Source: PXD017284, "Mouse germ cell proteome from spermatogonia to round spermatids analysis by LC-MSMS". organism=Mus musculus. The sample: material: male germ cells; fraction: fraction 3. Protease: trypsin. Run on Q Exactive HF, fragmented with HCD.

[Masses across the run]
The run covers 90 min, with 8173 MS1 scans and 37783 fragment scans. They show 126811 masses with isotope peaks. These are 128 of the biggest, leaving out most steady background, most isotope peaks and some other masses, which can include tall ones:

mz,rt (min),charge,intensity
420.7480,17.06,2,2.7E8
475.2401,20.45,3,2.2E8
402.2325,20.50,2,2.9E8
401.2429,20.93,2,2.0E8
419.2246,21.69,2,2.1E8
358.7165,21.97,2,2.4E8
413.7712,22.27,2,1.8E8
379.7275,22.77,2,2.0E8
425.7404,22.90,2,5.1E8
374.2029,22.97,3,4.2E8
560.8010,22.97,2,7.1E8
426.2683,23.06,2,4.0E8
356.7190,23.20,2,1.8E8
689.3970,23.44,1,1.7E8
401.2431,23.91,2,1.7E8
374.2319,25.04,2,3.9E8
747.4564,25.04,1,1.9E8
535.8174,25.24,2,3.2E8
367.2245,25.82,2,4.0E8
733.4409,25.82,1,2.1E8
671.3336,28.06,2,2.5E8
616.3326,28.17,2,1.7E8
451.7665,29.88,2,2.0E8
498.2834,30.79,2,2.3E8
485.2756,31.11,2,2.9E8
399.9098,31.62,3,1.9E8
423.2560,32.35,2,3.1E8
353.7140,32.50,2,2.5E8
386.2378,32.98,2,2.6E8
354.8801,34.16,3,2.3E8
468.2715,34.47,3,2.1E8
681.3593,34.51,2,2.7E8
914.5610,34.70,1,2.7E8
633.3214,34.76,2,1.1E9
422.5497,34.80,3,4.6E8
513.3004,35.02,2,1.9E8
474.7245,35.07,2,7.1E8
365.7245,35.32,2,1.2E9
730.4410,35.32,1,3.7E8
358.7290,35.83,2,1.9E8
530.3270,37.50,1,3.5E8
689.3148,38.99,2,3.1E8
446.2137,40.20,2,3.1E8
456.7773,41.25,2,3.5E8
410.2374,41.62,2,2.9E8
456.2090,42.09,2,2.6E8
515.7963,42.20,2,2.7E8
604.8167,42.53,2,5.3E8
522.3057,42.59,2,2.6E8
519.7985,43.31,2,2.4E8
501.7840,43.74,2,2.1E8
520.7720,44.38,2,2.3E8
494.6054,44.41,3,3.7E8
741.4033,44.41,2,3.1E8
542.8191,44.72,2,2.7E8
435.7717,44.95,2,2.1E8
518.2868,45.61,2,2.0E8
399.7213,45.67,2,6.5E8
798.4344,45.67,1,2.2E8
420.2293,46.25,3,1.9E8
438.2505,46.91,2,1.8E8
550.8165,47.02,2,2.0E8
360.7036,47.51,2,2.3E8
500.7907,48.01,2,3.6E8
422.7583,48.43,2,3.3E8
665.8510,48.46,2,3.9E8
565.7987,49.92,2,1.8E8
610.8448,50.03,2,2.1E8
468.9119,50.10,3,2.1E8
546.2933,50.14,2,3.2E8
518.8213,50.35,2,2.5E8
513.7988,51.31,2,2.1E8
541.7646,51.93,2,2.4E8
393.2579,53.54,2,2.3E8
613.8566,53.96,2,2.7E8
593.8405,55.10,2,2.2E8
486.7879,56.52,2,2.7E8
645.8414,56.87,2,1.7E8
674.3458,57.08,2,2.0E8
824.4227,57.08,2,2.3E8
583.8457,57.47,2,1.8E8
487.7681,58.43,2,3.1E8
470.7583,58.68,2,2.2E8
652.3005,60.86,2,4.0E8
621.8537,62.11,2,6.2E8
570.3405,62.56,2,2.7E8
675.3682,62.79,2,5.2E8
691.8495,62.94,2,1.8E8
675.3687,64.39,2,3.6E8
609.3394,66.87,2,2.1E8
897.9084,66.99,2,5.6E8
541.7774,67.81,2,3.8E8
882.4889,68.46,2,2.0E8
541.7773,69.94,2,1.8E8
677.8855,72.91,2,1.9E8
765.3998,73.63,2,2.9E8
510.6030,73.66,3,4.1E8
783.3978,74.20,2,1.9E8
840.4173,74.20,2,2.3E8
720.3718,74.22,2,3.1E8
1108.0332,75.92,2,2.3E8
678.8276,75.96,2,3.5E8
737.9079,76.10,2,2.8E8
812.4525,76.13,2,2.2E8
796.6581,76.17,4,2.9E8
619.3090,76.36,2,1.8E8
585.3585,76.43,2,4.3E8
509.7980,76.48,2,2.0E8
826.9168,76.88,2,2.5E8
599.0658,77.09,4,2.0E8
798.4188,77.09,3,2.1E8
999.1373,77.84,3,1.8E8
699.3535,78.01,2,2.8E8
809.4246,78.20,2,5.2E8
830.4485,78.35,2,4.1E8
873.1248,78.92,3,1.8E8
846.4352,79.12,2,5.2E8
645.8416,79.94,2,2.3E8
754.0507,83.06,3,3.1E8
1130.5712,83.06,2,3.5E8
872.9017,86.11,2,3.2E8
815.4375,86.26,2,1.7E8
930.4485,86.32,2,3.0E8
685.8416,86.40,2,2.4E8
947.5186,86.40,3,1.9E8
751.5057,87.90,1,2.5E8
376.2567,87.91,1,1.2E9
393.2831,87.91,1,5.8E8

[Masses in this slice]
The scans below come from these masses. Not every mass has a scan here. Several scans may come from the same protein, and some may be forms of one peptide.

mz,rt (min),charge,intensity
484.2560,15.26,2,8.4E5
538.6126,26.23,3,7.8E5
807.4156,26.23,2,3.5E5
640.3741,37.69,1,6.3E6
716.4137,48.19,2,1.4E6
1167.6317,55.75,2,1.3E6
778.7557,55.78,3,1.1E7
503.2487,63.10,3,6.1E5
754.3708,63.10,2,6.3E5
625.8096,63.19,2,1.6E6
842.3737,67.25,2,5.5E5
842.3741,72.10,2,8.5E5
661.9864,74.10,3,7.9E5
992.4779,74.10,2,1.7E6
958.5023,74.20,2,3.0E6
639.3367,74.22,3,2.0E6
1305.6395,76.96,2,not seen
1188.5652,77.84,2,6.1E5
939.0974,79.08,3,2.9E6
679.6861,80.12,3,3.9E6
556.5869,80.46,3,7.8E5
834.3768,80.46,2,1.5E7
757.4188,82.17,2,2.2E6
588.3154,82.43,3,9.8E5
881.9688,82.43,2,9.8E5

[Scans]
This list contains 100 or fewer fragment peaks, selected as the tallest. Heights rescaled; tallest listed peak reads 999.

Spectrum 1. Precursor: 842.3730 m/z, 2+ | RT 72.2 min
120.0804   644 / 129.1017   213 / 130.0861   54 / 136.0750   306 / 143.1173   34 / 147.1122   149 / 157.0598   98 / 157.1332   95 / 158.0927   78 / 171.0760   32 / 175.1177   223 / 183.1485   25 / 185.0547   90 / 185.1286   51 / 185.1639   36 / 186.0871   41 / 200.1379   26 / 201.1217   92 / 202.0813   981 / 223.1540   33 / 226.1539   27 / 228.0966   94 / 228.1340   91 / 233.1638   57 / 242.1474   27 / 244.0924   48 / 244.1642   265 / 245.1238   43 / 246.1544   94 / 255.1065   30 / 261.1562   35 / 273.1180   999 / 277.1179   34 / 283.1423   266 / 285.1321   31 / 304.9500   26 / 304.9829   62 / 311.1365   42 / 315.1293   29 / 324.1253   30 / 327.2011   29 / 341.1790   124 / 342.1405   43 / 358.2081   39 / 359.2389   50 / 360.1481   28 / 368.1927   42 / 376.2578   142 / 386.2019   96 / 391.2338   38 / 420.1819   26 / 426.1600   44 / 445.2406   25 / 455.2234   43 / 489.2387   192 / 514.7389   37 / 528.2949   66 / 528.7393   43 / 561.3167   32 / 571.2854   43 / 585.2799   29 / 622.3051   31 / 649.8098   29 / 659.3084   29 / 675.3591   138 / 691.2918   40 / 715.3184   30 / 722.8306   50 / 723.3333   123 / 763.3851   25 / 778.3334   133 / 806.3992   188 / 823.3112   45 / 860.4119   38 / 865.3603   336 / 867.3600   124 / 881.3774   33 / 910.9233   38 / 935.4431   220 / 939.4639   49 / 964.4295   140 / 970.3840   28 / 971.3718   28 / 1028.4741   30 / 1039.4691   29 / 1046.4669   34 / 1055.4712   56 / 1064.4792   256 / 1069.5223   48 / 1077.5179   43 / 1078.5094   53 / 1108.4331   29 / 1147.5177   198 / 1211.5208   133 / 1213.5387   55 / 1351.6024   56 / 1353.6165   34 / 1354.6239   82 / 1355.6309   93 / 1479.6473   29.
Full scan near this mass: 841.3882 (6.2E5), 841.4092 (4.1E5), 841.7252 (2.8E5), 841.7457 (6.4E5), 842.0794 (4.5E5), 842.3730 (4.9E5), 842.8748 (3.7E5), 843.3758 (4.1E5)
Fragment ions:
158.0927,y1-NH3
171.0760,b2-H2O
175.1177,y1
228.0966,b3-H2O
246.1544,y2
342.1405,b5-H2O
359.2389,y3
360.1481,b5
455.2234,b6-H2O
561.3167,y5
675.3591,y6
806.3992,y7
935.4431,y8
1046.4669,y9-H2O
1064.4792,y9
1147.5177,y10-CH4SO
1211.5208,y10
Matches:
#1 STGGGLM[+15.9949]EEMNAMLAR (prob. 0.99)
Source protein: Vasodilator-stimulated phosphoprotein (Vasp, P70460)
Looks chimeric with: FYDQLNHHIFELVSSSDANER (3+), giving b2 311.1365, y4 489.2387, y7 778.3334, y8 865.3603, y9 964.4295, b8 1055.4712, y10 1077.5179, y12 1353.6165

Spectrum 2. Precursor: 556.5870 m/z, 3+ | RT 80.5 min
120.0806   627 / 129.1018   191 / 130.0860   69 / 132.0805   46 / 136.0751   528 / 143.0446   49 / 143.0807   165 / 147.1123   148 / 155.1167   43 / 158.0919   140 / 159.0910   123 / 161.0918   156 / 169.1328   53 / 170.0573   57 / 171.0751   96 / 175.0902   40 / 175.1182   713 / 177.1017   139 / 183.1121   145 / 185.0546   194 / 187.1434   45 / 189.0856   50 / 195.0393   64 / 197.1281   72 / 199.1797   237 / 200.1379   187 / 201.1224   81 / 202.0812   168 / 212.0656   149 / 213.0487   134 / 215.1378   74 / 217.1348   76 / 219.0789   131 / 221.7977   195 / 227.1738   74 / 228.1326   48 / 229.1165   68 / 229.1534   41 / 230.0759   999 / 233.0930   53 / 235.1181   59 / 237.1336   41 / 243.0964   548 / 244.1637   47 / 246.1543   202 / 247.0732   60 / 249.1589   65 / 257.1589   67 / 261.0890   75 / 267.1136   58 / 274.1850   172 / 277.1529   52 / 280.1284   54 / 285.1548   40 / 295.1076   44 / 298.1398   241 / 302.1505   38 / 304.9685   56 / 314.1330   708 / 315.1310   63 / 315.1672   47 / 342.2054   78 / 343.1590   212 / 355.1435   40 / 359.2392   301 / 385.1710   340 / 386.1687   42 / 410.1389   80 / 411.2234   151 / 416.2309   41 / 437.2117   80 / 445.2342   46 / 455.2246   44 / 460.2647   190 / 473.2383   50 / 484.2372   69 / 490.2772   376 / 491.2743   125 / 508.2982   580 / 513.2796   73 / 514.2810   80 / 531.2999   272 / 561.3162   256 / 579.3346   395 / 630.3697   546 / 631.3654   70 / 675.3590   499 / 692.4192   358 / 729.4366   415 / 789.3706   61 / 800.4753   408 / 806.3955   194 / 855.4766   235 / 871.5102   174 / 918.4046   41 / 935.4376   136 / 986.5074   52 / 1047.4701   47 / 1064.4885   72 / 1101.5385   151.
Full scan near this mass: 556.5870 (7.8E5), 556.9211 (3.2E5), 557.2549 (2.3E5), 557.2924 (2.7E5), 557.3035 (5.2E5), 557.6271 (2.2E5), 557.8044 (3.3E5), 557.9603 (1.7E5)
Against scan 1, the neutral mass is about 15.99 Da lighter. The peaks in common include that scan's y1, y2, y3, y5, y6, y7, y8 and y9.
Fragment ions:
158.0919,y1-NH3
161.0918,a2
171.0751,b2-H2O
175.1182,y1
189.0856,b2
228.1326,GGL internal
237.1336,y4-NH3(2+)
246.1543,y2
285.1548,GGGL internal
302.1505,GLM internal
359.2392,y3
455.2246,b6-H2O
473.2383,b6
490.2772,y4
561.3162,y5
675.3590,y6
789.3706,y7-NH3
806.3955,y7
918.4046,y8-NH3
935.4376,y8
1047.4701,y9-NH3
1064.4885,y9
Matches:
#1 STGGGLMEEMNAMLAR (prob. 0.99)
Source protein: Vasodilator-stimulated phosphoprotein (Vasp, P70460)

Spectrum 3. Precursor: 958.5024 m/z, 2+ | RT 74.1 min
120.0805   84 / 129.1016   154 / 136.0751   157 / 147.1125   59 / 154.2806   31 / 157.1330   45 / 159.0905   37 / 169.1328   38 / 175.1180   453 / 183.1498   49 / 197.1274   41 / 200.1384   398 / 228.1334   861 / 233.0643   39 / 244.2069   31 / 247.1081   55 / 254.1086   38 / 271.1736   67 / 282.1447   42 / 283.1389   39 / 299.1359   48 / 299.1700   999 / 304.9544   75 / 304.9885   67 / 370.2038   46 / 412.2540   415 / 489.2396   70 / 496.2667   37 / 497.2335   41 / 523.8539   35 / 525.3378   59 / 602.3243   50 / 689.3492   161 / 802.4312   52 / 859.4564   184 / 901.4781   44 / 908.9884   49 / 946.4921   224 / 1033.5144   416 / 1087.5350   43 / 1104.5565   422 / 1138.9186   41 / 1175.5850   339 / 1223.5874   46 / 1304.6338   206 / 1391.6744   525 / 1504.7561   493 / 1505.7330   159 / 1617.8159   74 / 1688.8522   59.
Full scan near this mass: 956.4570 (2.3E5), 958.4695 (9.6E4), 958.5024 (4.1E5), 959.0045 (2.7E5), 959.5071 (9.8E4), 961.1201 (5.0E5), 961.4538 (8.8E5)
Fragment ions:
175.1180,y1
200.1384,a2
228.1334,b2
271.1736,a3
282.1447,b3-NH3
299.1700,b3
412.2540,b4
489.2396,y4
525.3378,b5
602.3243,y5
689.3492,y6
802.4312,y7
859.4564,y8
901.4781,y18(2+)
946.4921,y9
1033.5144,y10
1087.5350,y11-NH3
1104.5565,y11
1175.5850,y12
1304.6338,y13
1391.6744,y14
1504.7561,y15
1617.8159,y16
1688.8522,y17
Matches:
#1 NIAIISEAASSGISLQADR (prob. 0.99)
Source protein: Protein strawberry notch homolog 1 (Sbno1, Q689Z5)

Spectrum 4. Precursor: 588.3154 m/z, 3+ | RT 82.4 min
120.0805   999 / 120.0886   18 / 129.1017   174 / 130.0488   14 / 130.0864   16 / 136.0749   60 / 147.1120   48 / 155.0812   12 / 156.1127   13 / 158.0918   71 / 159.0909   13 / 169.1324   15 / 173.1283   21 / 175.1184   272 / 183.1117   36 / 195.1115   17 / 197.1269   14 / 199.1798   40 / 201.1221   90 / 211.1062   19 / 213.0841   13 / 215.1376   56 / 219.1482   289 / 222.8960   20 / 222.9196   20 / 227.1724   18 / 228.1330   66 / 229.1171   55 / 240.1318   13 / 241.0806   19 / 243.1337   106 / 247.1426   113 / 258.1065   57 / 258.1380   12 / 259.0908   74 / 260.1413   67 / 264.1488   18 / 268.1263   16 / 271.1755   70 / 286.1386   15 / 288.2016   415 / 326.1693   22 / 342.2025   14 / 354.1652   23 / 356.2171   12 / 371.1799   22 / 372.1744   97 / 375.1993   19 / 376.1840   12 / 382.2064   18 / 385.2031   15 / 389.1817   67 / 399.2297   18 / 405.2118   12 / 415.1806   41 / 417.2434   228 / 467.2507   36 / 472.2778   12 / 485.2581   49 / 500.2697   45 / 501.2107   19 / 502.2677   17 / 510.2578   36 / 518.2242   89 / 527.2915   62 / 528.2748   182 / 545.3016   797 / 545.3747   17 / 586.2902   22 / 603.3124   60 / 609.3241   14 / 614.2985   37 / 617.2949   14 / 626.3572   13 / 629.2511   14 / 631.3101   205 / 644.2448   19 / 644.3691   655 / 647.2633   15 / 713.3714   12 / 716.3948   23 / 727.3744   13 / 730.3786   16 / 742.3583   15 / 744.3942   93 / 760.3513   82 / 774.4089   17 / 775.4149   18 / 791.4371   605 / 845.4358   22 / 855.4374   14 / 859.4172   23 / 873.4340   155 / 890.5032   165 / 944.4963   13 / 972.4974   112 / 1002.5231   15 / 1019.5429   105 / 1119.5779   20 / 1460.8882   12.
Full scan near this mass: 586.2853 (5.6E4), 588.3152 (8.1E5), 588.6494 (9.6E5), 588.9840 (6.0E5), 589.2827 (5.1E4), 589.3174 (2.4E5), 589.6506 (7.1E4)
Fragment ions:
120.0805,immonium F
158.0918,y1-NH3
175.1184,y1
199.1798,II-CO internal
201.1221,EV-CO internal
211.1062,EV-H2O internal
215.1376,EI-CO internal
219.1482,VF-CO internal
227.1724,II internal
228.1330,VQ internal
229.1171,EV internal
241.0806,EE-H2O internal
243.1337,EI internal
247.1426,VF internal
258.1065,QE internal
259.0908,EE internal
260.1413,b2
264.1488,y4-H2O(2+)
271.1755,y2-NH3
288.2016,y2
342.2025,IEV internal
354.1652,EEI-H2O internal
356.2171,EII internal
372.1744,EEI internal
375.1993,FVQ internal
376.1840,EVF internal
389.1817,b3
399.2297,y3-H2O
417.2434,y3
485.2581,EEII internal
500.2697,KEEI internal
518.2242,b4
527.2915,y4-H2O
528.2748,y4-NH3
545.3016,y4
603.3124,a5
626.3572,y5-H2O
631.3101,b5
644.3691,y5
716.3948,a6
727.3744,b6-NH3
744.3942,b6
774.4089,y6-NH3
791.4371,y6
845.4358,a7
873.4340,b7
890.5032,y7
972.4974,b8
1002.5231,y8-NH3
1019.5429,y8
1119.5779,b9
Matches:
#1 MKEEIIEVFVQELR (prob. 0.99)
Source protein: Vasodilator-stimulated phosphoprotein (Vasp, P70460)

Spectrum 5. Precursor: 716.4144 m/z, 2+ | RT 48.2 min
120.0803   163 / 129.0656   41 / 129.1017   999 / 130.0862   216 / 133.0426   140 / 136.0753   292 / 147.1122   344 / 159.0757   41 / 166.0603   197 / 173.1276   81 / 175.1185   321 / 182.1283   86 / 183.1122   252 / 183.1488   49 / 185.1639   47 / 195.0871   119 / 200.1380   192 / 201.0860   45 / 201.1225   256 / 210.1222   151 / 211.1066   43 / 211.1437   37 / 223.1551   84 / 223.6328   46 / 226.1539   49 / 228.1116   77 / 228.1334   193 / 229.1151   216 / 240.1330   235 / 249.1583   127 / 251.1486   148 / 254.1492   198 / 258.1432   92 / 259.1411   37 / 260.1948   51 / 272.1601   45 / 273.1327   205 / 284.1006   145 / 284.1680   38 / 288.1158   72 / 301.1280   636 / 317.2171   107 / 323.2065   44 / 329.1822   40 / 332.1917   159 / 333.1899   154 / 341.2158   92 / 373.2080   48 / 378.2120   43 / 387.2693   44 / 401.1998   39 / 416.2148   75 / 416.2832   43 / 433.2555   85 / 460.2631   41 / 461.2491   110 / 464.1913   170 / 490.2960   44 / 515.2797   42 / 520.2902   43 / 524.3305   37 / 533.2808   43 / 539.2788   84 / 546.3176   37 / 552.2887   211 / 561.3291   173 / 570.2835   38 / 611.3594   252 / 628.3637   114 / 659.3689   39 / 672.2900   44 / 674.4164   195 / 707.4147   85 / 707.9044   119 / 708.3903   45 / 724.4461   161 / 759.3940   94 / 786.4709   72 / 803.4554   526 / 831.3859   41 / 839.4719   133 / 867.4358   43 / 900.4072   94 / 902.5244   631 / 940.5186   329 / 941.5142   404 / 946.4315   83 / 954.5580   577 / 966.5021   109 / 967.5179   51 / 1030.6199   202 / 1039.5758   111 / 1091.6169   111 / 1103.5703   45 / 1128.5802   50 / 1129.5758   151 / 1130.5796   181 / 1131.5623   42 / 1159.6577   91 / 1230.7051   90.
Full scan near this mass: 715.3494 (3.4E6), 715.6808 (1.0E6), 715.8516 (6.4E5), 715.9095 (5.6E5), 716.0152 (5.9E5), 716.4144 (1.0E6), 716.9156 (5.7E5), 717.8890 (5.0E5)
Fragment ions:
129.1017,y1-H2O
130.0862,y1-NH3
147.1122,y1
200.1380,a2
210.1222,b2-H2O
211.1066,b2-NH3
228.1334,b2
260.1948,y2
317.2171,y3
323.2065,b3-H2O
341.2158,b3
416.2832,y4
460.2631,b4-H2O
461.2491,b4-NH3
546.3176,y10(2+)
707.4147,p-H2O(2+)
707.9044,p-NH3(2+)
786.4709,y7
954.5580,y9
1091.6169,y10
Matches:
#1 QVIHPALQEVGLK (prob. 0.98)
Source protein: MAX gene-associated protein (Mga, A2AWL7)
Looks chimeric with: KPTDGASSSNC[+57.0215]VTDISHLVR (3+), giving y1 175.1185, b2 226.1539, y3 387.2693, y4 524.3305, b6 570.2835, y5 611.3594, y6 724.4461, b9 831.3859, y7 839.4719, y8 940.5186

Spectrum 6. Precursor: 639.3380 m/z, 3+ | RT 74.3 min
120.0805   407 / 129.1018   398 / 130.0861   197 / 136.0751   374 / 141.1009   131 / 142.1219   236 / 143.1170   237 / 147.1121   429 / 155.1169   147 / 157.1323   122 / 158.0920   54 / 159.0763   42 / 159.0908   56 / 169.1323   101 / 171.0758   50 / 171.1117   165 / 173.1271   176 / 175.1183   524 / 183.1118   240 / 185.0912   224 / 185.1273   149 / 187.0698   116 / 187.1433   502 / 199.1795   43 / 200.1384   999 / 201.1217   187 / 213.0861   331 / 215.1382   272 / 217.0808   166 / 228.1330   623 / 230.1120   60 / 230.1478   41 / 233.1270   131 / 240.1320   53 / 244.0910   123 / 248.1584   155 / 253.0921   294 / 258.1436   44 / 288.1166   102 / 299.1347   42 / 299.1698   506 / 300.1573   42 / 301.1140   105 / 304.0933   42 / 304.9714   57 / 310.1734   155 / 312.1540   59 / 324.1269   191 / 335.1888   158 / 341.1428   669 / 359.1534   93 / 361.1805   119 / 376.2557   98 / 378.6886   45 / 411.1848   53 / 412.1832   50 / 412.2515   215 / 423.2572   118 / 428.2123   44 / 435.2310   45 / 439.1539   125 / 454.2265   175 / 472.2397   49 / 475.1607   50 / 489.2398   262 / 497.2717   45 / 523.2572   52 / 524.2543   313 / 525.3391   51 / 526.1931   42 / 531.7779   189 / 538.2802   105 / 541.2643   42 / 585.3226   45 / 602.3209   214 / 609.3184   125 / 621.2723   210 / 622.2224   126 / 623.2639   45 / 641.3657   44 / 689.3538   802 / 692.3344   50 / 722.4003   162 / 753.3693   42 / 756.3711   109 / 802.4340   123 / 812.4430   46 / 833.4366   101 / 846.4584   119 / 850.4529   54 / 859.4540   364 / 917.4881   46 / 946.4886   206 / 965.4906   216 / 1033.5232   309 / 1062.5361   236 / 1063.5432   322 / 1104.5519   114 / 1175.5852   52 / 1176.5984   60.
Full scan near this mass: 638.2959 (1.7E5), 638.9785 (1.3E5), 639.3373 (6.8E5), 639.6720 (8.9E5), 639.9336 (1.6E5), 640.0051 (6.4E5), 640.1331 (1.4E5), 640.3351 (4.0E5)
The same neutral mass as scan 3, in a different charge state and at about the same time. Recurring here: scan 3's y5, y6, y7, y8, y9, y10, y11 and y12.
Fragment ions:
158.0920,y1-NH3
175.1183,y1
200.1384,a2
228.1330,b2
230.1120,AAS internal
240.1320,SGI-H2O internal
258.1436,SGI internal
288.1166,SEA internal
299.1698,b3
359.1534,SEAA internal
361.1805,y3
412.2515,b4
428.2123,LQAD internal
489.2398,y4
525.3391,b5
602.3209,y5
689.3538,y6
802.4340,y7
812.4430,b8
859.4540,y8
946.4886,y9
1033.5232,y10
1104.5519,y11
1175.5852,y12
1176.5984,y12 iso1
Matches:
#1 NIAIISEAASSGISLQADR (prob. 0.99)
Source protein: Protein strawberry notch homolog 1 (Sbno1, Q689Z5)

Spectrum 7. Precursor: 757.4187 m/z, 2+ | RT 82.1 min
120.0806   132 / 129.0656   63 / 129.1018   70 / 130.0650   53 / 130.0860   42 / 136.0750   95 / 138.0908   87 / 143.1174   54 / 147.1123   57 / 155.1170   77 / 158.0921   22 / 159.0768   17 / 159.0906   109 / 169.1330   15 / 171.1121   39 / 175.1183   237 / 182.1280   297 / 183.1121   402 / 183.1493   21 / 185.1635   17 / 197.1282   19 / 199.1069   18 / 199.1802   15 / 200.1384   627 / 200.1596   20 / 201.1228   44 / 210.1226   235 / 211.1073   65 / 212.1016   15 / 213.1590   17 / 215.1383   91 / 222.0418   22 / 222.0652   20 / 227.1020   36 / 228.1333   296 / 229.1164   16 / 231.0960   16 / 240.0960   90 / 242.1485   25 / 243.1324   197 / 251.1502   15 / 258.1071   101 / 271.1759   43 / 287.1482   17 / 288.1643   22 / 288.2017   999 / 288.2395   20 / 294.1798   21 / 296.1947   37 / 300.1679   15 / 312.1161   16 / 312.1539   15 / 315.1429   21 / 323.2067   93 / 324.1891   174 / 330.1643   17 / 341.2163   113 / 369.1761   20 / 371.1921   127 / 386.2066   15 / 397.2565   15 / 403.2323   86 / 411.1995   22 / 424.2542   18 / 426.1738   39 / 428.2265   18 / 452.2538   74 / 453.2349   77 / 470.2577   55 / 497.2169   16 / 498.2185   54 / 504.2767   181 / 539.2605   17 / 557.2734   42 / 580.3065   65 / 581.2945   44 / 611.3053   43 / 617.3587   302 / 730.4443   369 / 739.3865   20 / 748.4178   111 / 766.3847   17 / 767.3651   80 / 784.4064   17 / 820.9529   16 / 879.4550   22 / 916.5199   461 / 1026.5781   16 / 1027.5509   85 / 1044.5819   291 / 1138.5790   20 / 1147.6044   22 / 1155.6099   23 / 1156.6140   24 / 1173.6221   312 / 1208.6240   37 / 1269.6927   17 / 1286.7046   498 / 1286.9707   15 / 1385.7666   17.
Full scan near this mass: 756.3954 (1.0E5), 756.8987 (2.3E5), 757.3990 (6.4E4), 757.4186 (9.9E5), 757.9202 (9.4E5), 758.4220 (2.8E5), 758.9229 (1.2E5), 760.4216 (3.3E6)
Fragment ions:
158.0921,y1-NH3
159.0906,immonium W
175.1183,y1
185.1635,VL-CO internal
197.1282,LT-H2O internal
200.1384,a2
201.1228,DL-CO internal
210.1226,b2-H2O
211.1073,b2-NH3
213.1590,VL internal
215.1383,LT internal
228.1333,b2
229.1164,DL internal
240.0960,EQ-H2O internal
243.1324,LE internal
258.1071,EQ internal
271.1759,y2-NH3
287.1482,QW-CO internal
288.2017,y2
300.1679,WL internal
312.1539,LTD-H2O internal
315.1429,QW internal
323.2067,b3-H2O
324.1891,b3-NH3
330.1643,LTD internal
341.2163,b3
371.1921,LEQ internal
386.2066,y3-NH3
403.2323,y3
428.2265,QWL internal
452.2538,b4-H2O
453.2349,b4-NH3
470.2577,b4
504.2767,y4
557.2734,LEQW internal
580.3065,b5-H2O
581.2945,b5-NH3
617.3587,y5
730.4443,y6
748.4178,p-H2O(2+)
766.3847,b6-H2O
767.3651,b6-NH3
916.5199,y7
1026.5781,y8-H2O
1027.5509,y8-NH3
1044.5819,y8
1155.6099,y9-H2O
1156.6140,y9-H2O iso1
1173.6221,y9
1208.6240,b10-H2O
1286.7046,y10
1385.7666,y11
Matches:
#1 QVLEQWLLTDLR (prob. 0.99)
Source protein: RecQ-mediated genome instability protein 1 (Rmi1, Q9D4G9)

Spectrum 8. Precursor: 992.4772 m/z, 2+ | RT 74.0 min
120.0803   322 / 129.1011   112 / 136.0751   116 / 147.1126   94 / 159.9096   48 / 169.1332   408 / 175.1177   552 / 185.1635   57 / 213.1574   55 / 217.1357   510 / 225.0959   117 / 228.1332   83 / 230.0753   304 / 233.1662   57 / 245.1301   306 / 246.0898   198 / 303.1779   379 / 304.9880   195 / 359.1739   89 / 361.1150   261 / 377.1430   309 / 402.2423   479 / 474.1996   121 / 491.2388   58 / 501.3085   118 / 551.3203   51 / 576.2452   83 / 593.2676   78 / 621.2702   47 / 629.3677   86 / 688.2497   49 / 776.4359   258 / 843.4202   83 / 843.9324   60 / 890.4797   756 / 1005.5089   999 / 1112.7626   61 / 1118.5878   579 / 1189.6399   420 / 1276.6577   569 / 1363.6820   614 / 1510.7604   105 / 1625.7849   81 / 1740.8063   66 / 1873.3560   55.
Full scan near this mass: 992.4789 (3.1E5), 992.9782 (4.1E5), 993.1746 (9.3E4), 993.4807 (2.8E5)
Fragment ions:
120.0803,immonium F
175.1177,y1
217.1357,a2
228.1332,QV internal
230.0753,ND internal
245.1301,b2
246.0898,MN internal
303.1779,y2
359.1739,b3
361.1150,MND internal
377.1430,NDF internal
402.2423,y3
474.1996,b4
501.3085,y4
593.2676,a5
621.2702,b5
629.3677,y5
776.4359,y6
890.4797,y7
1005.5089,y8
1118.5878,y9
1189.6399,y10
1276.6577,y11
1363.6820,y12
1510.7604,y13
1625.7849,y14
Matches:
#1 LMNDFSSALN[+0.9840]NFQVVQR (prob. 0.98)
Source protein: Syntaxin-12 (Stx12, Q9ER00)

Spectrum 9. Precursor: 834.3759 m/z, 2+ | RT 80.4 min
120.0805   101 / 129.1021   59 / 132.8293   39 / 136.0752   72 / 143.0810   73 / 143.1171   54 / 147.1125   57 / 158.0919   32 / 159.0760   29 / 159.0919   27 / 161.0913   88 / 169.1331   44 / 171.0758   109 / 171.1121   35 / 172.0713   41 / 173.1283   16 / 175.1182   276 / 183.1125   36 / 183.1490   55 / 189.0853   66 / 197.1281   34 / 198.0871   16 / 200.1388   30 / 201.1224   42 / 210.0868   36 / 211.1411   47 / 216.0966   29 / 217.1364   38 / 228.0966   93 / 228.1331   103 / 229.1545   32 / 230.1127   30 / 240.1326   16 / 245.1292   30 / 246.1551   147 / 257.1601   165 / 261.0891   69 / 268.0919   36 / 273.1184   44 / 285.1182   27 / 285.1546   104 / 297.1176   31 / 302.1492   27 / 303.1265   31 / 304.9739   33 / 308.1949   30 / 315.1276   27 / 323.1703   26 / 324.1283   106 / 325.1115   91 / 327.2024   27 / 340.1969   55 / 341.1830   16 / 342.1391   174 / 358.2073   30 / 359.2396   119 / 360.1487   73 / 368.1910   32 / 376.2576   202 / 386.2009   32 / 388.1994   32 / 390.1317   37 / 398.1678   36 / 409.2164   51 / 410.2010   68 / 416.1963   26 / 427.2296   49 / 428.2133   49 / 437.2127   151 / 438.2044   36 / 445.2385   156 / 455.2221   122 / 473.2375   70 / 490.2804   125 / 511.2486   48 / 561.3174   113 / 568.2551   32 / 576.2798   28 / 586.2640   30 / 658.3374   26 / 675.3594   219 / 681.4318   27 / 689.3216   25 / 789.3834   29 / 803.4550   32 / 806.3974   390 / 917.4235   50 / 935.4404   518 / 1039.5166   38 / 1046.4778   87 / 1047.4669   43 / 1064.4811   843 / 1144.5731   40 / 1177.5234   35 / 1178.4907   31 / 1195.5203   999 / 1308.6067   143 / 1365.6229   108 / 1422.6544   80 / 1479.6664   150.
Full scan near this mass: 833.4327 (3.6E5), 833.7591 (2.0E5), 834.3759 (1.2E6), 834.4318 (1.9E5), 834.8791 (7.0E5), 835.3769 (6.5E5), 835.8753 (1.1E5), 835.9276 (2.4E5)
The same neutral mass as scan 2, at another charge and at about the same time. Recurring here: that scan's y2, y3, y4, y5, y6, y7, y8 and y9.
Fragment ions:
143.1171,GL-CO internal
158.0919,y1-NH3
159.0760,TG internal
161.0913,a2
171.0758,b2-H2O
171.1121,GL internal
172.0713,GGG internal
175.1182,y1
189.0853,b2
198.0871,TGG-H2O internal
216.0966,TGG internal
217.1364,LM-CO internal
228.0966,b3-H2O
228.1331,GGL internal
245.1292,LM internal
246.1551,y2
261.0891,ME internal
273.1184,TGGG internal
285.1182,b4-H2O
285.1546,GGGL internal
303.1265,b4
342.1391,b5-H2O
359.2396,y3
360.1487,b5
390.1317,MEE internal
445.2385,a6
455.2221,b6-H2O
473.2375,b6
490.2804,y4
561.3174,y5
586.2640,b7-H2O
658.3374,y6-NH3
675.3594,y6
789.3834,y7-NH3
806.3974,y7
917.4235,y8-H2O
935.4404,y8
1046.4778,y9-H2O
1047.4669,y9-NH3
1064.4811,y9
1177.5234,y10-H2O
1178.4907,b12
1195.5203,y10
1308.6067,y11
1365.6229,y12
1422.6544,y13
1479.6664,y14
Matches:
#1 STGGGLMEEMNAMLAR (prob. 0.99)
Source protein: Vasodilator-stimulated phosphoprotein (Vasp, P70460)

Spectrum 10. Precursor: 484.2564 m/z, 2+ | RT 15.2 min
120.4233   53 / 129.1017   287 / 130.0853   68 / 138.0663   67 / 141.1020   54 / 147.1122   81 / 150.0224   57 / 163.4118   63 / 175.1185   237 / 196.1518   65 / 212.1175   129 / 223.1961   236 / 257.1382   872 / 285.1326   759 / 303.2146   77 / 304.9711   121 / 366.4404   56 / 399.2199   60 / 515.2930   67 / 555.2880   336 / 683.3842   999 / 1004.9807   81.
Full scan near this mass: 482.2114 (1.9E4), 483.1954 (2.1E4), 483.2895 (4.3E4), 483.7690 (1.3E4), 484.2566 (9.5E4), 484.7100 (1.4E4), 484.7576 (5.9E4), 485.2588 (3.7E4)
Fragment ions:
129.1017,y1-H2O
130.0853,y1-NH3
147.1122,y1
257.1382,a2
285.1326,b2
303.2146,y2
515.2930,y4
683.3842,y6
Matches:
#1 HFPAPDRK (prob. 0.98)
Source protein: Protein strawberry notch homolog 1 (Sbno1, Q689Z5)

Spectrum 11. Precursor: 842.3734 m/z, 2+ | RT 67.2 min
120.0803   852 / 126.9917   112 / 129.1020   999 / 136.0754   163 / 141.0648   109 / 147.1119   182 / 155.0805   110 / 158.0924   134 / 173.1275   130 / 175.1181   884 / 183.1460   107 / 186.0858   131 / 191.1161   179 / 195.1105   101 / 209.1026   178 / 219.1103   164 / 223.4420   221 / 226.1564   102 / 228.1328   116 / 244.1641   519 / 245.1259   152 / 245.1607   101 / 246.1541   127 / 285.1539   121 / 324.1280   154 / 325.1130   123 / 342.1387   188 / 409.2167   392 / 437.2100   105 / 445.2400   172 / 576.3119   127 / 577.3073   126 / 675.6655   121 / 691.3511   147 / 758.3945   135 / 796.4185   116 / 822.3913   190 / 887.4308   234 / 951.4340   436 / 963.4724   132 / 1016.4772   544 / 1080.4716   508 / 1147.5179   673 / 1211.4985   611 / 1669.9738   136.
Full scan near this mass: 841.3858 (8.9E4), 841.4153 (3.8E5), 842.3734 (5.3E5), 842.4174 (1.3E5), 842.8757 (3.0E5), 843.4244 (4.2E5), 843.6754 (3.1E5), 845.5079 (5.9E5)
The same precursor as scan 1, but 5 min earlier. A modification may sit on another residue here, which would move the fragments between the two sites. The peaks in common include scan 1's y1, y2 and y10.
Fragment ions:
158.0924,y1-NH3
175.1181,y1
228.1328,GGL internal
246.1541,y2
285.1539,GGGL internal
342.1387,b5-H2O
577.3073,y5
691.3511,y6
758.3945,y7-CH4SO
822.3913,y7
887.4308,y8-CH4SO
951.4340,y8
1016.4772,y9-CH4SO
1080.4716,y9
1147.5179,y10-CH4SO
1211.4985,y10
Matches:
#1 STGGGLMEEMNAM[+15.9949]LAR (prob. 0.99)
Source protein: Vasodilator-stimulated phosphoprotein (Vasp, P70460)

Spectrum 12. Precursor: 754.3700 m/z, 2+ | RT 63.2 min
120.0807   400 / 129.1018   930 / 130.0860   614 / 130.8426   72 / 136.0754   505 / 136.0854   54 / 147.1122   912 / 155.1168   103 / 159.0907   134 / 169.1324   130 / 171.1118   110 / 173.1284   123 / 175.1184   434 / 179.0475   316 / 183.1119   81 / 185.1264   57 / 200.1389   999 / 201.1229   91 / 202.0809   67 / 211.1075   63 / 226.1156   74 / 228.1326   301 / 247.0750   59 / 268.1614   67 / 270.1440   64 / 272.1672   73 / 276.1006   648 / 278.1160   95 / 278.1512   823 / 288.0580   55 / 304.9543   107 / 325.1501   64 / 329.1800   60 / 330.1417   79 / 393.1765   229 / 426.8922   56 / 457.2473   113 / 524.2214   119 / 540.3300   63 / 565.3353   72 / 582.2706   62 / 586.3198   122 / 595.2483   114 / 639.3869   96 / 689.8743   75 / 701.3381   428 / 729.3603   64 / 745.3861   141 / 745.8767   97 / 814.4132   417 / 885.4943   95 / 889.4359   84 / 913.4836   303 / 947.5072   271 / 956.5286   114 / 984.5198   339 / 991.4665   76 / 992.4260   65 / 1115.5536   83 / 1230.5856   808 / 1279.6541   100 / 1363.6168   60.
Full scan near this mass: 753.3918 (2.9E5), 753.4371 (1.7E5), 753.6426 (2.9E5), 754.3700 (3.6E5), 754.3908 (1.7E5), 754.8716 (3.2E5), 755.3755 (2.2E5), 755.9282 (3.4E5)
Fragment ions:
129.1018,y1-H2O
130.0860,y1-NH3
147.1122,y1
171.1118,VA internal
228.1326,VGA internal
278.1512,y2
393.1765,y3
457.2473,b9(2+)
524.2214,y4
595.2483,y5
701.3381,b7
814.4132,b8
885.4943,a9
913.4836,b9
956.5286,a10
984.5198,b10
1115.5536,b11
1230.5856,b12
Matches:
#1 RGVGAMEIVAMDMK (prob. 0.99)
Source protein: Protein strawberry notch homolog 1 (Sbno1, Q689Z5) (or a close relative)

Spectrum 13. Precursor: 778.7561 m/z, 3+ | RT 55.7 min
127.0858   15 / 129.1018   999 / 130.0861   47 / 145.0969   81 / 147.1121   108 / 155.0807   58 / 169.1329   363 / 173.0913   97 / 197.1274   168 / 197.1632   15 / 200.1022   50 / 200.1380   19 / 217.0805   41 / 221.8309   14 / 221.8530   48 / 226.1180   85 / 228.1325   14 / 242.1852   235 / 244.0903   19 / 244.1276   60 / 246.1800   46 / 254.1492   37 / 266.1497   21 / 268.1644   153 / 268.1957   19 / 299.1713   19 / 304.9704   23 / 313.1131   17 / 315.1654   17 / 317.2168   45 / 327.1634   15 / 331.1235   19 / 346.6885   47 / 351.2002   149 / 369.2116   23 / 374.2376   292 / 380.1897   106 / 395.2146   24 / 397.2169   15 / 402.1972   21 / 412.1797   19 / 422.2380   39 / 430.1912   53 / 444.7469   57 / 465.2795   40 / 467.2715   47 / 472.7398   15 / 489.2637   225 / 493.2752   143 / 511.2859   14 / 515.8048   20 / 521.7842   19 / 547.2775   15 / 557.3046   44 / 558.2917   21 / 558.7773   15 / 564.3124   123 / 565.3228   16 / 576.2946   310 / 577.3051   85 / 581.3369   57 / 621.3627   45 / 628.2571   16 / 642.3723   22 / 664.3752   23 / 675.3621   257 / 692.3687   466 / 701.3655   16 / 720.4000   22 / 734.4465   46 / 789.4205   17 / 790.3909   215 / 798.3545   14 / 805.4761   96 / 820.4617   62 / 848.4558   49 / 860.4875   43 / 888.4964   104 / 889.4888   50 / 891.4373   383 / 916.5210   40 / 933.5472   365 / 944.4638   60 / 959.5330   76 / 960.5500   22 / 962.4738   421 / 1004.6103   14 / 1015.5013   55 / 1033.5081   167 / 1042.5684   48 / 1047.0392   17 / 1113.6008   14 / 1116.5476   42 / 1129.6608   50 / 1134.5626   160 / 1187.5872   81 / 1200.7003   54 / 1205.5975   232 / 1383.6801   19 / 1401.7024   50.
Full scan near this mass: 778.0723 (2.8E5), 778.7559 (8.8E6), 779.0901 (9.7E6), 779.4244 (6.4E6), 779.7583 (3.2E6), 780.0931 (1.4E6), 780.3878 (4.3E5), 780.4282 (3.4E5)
Fragment ions:
129.1018,y1-H2O
130.0861,y1-NH3
145.0969,AT-CO internal
147.1121,y1
155.0807,AT-H2O internal
169.1329,PV-CO internal
173.0913,AT internal
197.1274,PV internal
200.1022,AQ internal
200.1380,NI-CO internal
217.0805,TD internal
226.1180,QP internal
228.1325,NI internal
242.1852,b2
244.0903,N[+0.9840]GA internal
244.1276,ATA internal
246.1800,y2
266.1497,PPA internal
268.1644,PVA internal
299.1713,ANI internal
315.1654,ATAA internal
317.2168,y3
331.1235,SN[+0.9840]GA internal
369.2116,PVAT internal
374.2376,y4
380.1897,PPAN internal
467.2715,b9(2+)
472.7398,y10-H2O(2+)
489.2637,y5
493.2752,PPANI internal
511.2859,PVATAA internal
515.8048,b10(2+)
558.2917,y6-H2O
558.7773,y12-H2O(2+)
564.3124,PPANIA internal
576.2946,y6
621.3627,b6
642.3723,b13-H2O(2+)
675.3621,y7
701.3655,y15(2+)
734.4465,b7
790.3909,y8
848.4558,y18-H2O(2+)
891.4373,y9
916.5210,b9-NH3
933.5472,b9
944.4638,y10-H2O
962.4738,y10
1015.5013,y11-H2O
1033.5081,y11
1047.0392,y22(2+)
1116.5476,y12-H2O
1129.6608,b11
1134.5626,y12
1187.5872,y13-H2O
1200.7003,b12
1205.5975,y13
1401.7024,y15
Matches:
#1 LKPPANIAQPVATAATDVSN[+0.9840]GAVK (prob. 0.99)
Source protein: Protein strawberry notch homolog 1 (Sbno1, Q689Z5)

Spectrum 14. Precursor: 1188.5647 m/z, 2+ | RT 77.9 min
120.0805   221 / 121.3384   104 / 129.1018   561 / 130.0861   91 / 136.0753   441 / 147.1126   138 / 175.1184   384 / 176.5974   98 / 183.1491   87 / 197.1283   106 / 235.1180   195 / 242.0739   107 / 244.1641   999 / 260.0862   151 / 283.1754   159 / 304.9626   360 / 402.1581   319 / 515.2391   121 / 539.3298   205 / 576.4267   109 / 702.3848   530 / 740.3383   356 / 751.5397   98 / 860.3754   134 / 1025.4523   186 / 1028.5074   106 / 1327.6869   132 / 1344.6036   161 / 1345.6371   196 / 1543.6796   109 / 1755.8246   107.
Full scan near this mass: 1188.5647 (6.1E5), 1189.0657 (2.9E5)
Fragment ions:
120.0805,immonium F
129.1018,y1-H2O
130.0861,y1-NH3
147.1126,y1
242.0739,b3-H2O
244.1641,y2
260.0862,b3
740.3383,b7
1025.4523,b10
1344.6036,b13
1543.6796,b15
Matches:
#1 DSGFPHVADVSTMQAAQEFIPK as its M+1 isotope (prob. 0.90)
Source protein: MAX gene-associated protein (Mga, A2AWL7)

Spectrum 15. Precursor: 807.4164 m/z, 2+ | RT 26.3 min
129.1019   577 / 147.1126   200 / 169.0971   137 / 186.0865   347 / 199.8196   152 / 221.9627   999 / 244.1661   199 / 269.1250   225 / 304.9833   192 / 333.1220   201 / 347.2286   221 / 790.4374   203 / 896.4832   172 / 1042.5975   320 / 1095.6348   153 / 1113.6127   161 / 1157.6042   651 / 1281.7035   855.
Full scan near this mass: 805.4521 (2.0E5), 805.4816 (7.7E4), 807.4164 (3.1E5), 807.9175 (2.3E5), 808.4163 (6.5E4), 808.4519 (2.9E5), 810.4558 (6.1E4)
Fragment ions:
129.1019,y1-H2O
147.1126,y1
186.0865,b2
269.1250,b3-CH4SO
333.1220,b3
1042.5975,y9
1095.6348,y10-H2O
1113.6127,y10
1281.7035,y12
Matches:
#1 NAM[+15.9949]PAAPSKDQVQLK (prob. 0.90)
Source protein: Protein strawberry notch homolog 1 (Sbno1, Q689Z5)

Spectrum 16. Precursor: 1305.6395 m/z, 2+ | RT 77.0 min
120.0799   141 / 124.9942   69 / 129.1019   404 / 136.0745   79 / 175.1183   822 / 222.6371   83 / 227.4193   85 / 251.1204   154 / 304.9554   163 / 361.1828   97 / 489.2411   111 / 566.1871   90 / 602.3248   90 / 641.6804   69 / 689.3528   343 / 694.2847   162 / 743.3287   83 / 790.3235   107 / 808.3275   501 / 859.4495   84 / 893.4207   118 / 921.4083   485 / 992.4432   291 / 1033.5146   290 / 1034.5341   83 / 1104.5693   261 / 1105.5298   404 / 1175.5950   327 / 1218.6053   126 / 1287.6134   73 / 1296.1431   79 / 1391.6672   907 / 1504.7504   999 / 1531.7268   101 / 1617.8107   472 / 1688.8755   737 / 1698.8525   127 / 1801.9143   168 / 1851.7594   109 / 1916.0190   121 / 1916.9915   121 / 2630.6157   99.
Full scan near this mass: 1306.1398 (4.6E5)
Fragment ions:
120.0799,immonium F
175.1183,y1
251.1204,a2
361.1828,y3
489.2411,y4
566.1871,b5
602.3248,y5
689.3528,y6
694.2847,b6
790.3235,b7-H2O
808.3275,b7
859.4495,y8
921.4083,b8
992.4432,b9
1033.5146,y10
1104.5693,y11
1105.5298,b10
1175.5950,y12
1218.6053,b11
1287.6134,y13-NH3
1296.1431,p-H2O(2+)
1391.6672,y14
1504.7504,y15
1688.8755,y17
1916.0190,y19
Matches:
#1 FMDGDKNIAIISEAASSGISLQADR as its M+1 isotope (prob. 0.99)
Source protein: Protein strawberry notch homolog 1 (Sbno1, Q689Z5)

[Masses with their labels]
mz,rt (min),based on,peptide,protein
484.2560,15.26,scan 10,HFPAPDRK,Sbno1
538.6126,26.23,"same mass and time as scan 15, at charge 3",NAM[+15.9949]PAAPSKDQVQLK,Sbno1
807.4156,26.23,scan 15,NAM[+15.9949]PAAPSKDQVQLK,Sbno1
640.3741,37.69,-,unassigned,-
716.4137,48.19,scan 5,QVIHPALQEVGLK,Mga
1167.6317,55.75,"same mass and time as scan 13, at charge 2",LKPPANIAQPVATAATDVSN[+0.9840]GAVK,Sbno1
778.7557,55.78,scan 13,LKPPANIAQPVATAATDVSN[+0.9840]GAVK,Sbno1
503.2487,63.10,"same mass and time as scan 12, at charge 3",RGVGAMEIVAMDMK,Sbno1 (or a close relative)
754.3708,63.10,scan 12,RGVGAMEIVAMDMK,Sbno1 (or a close relative)
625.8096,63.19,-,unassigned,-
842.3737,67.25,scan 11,STGGGLMEEMNAM[+15.9949]LAR,Vasp
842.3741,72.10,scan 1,STGGGLM[+15.9949]EEMNAMLAR,Vasp
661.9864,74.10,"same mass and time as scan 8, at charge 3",LMNDFSSALN[+0.9840]NFQVVQR,Stx12
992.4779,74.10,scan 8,LMNDFSSALN[+0.9840]NFQVVQR,Stx12
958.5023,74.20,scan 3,NIAIISEAASSGISLQADR,Sbno1
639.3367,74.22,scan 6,NIAIISEAASSGISLQADR,Sbno1
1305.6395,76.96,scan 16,FMDGDKNIAIISEAASSGISLQADR as its M+1 isotope,Sbno1
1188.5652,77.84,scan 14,DSGFPHVADVSTMQAAQEFIPK as its M+1 isotope,Mga
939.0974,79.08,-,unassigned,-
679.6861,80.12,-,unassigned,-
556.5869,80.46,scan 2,STGGGLMEEMNAMLAR,Vasp
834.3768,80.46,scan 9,STGGGLMEEMNAMLAR,Vasp
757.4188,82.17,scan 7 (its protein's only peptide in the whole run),QVLEQWLLTDLR,Rmi1 (rests on one peptide)
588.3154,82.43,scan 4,MKEEIIEVFVQELR,Vasp
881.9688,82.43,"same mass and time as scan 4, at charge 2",MKEEIIEVFVQELR,Vasp

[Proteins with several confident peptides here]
- Scans 1, 2, 4, 9 and 11: 2 peptides of Vasodilator-stimulated phosphoprotein (Vasp, P70460). These scans cover residues 254-269 and 357-370 of its 375 residues.
- Scans 3, 6, 10, 12, 13, 15 and 16: 6 peptides of Protein strawberry notch homolog 1 (Sbno1, Q689Z5). These scans cover residues 139-153, 167-190, 511-524, 666-673 and 925-949 of its 1390 residues. 1 of the peptides could also come from a close relative.
- Scans 5 and 14: 2 peptides of MAX gene-associated protein (Mga, A2AWL7). These scans cover residues 718-730 and 2664-2685 of its 3003 residues.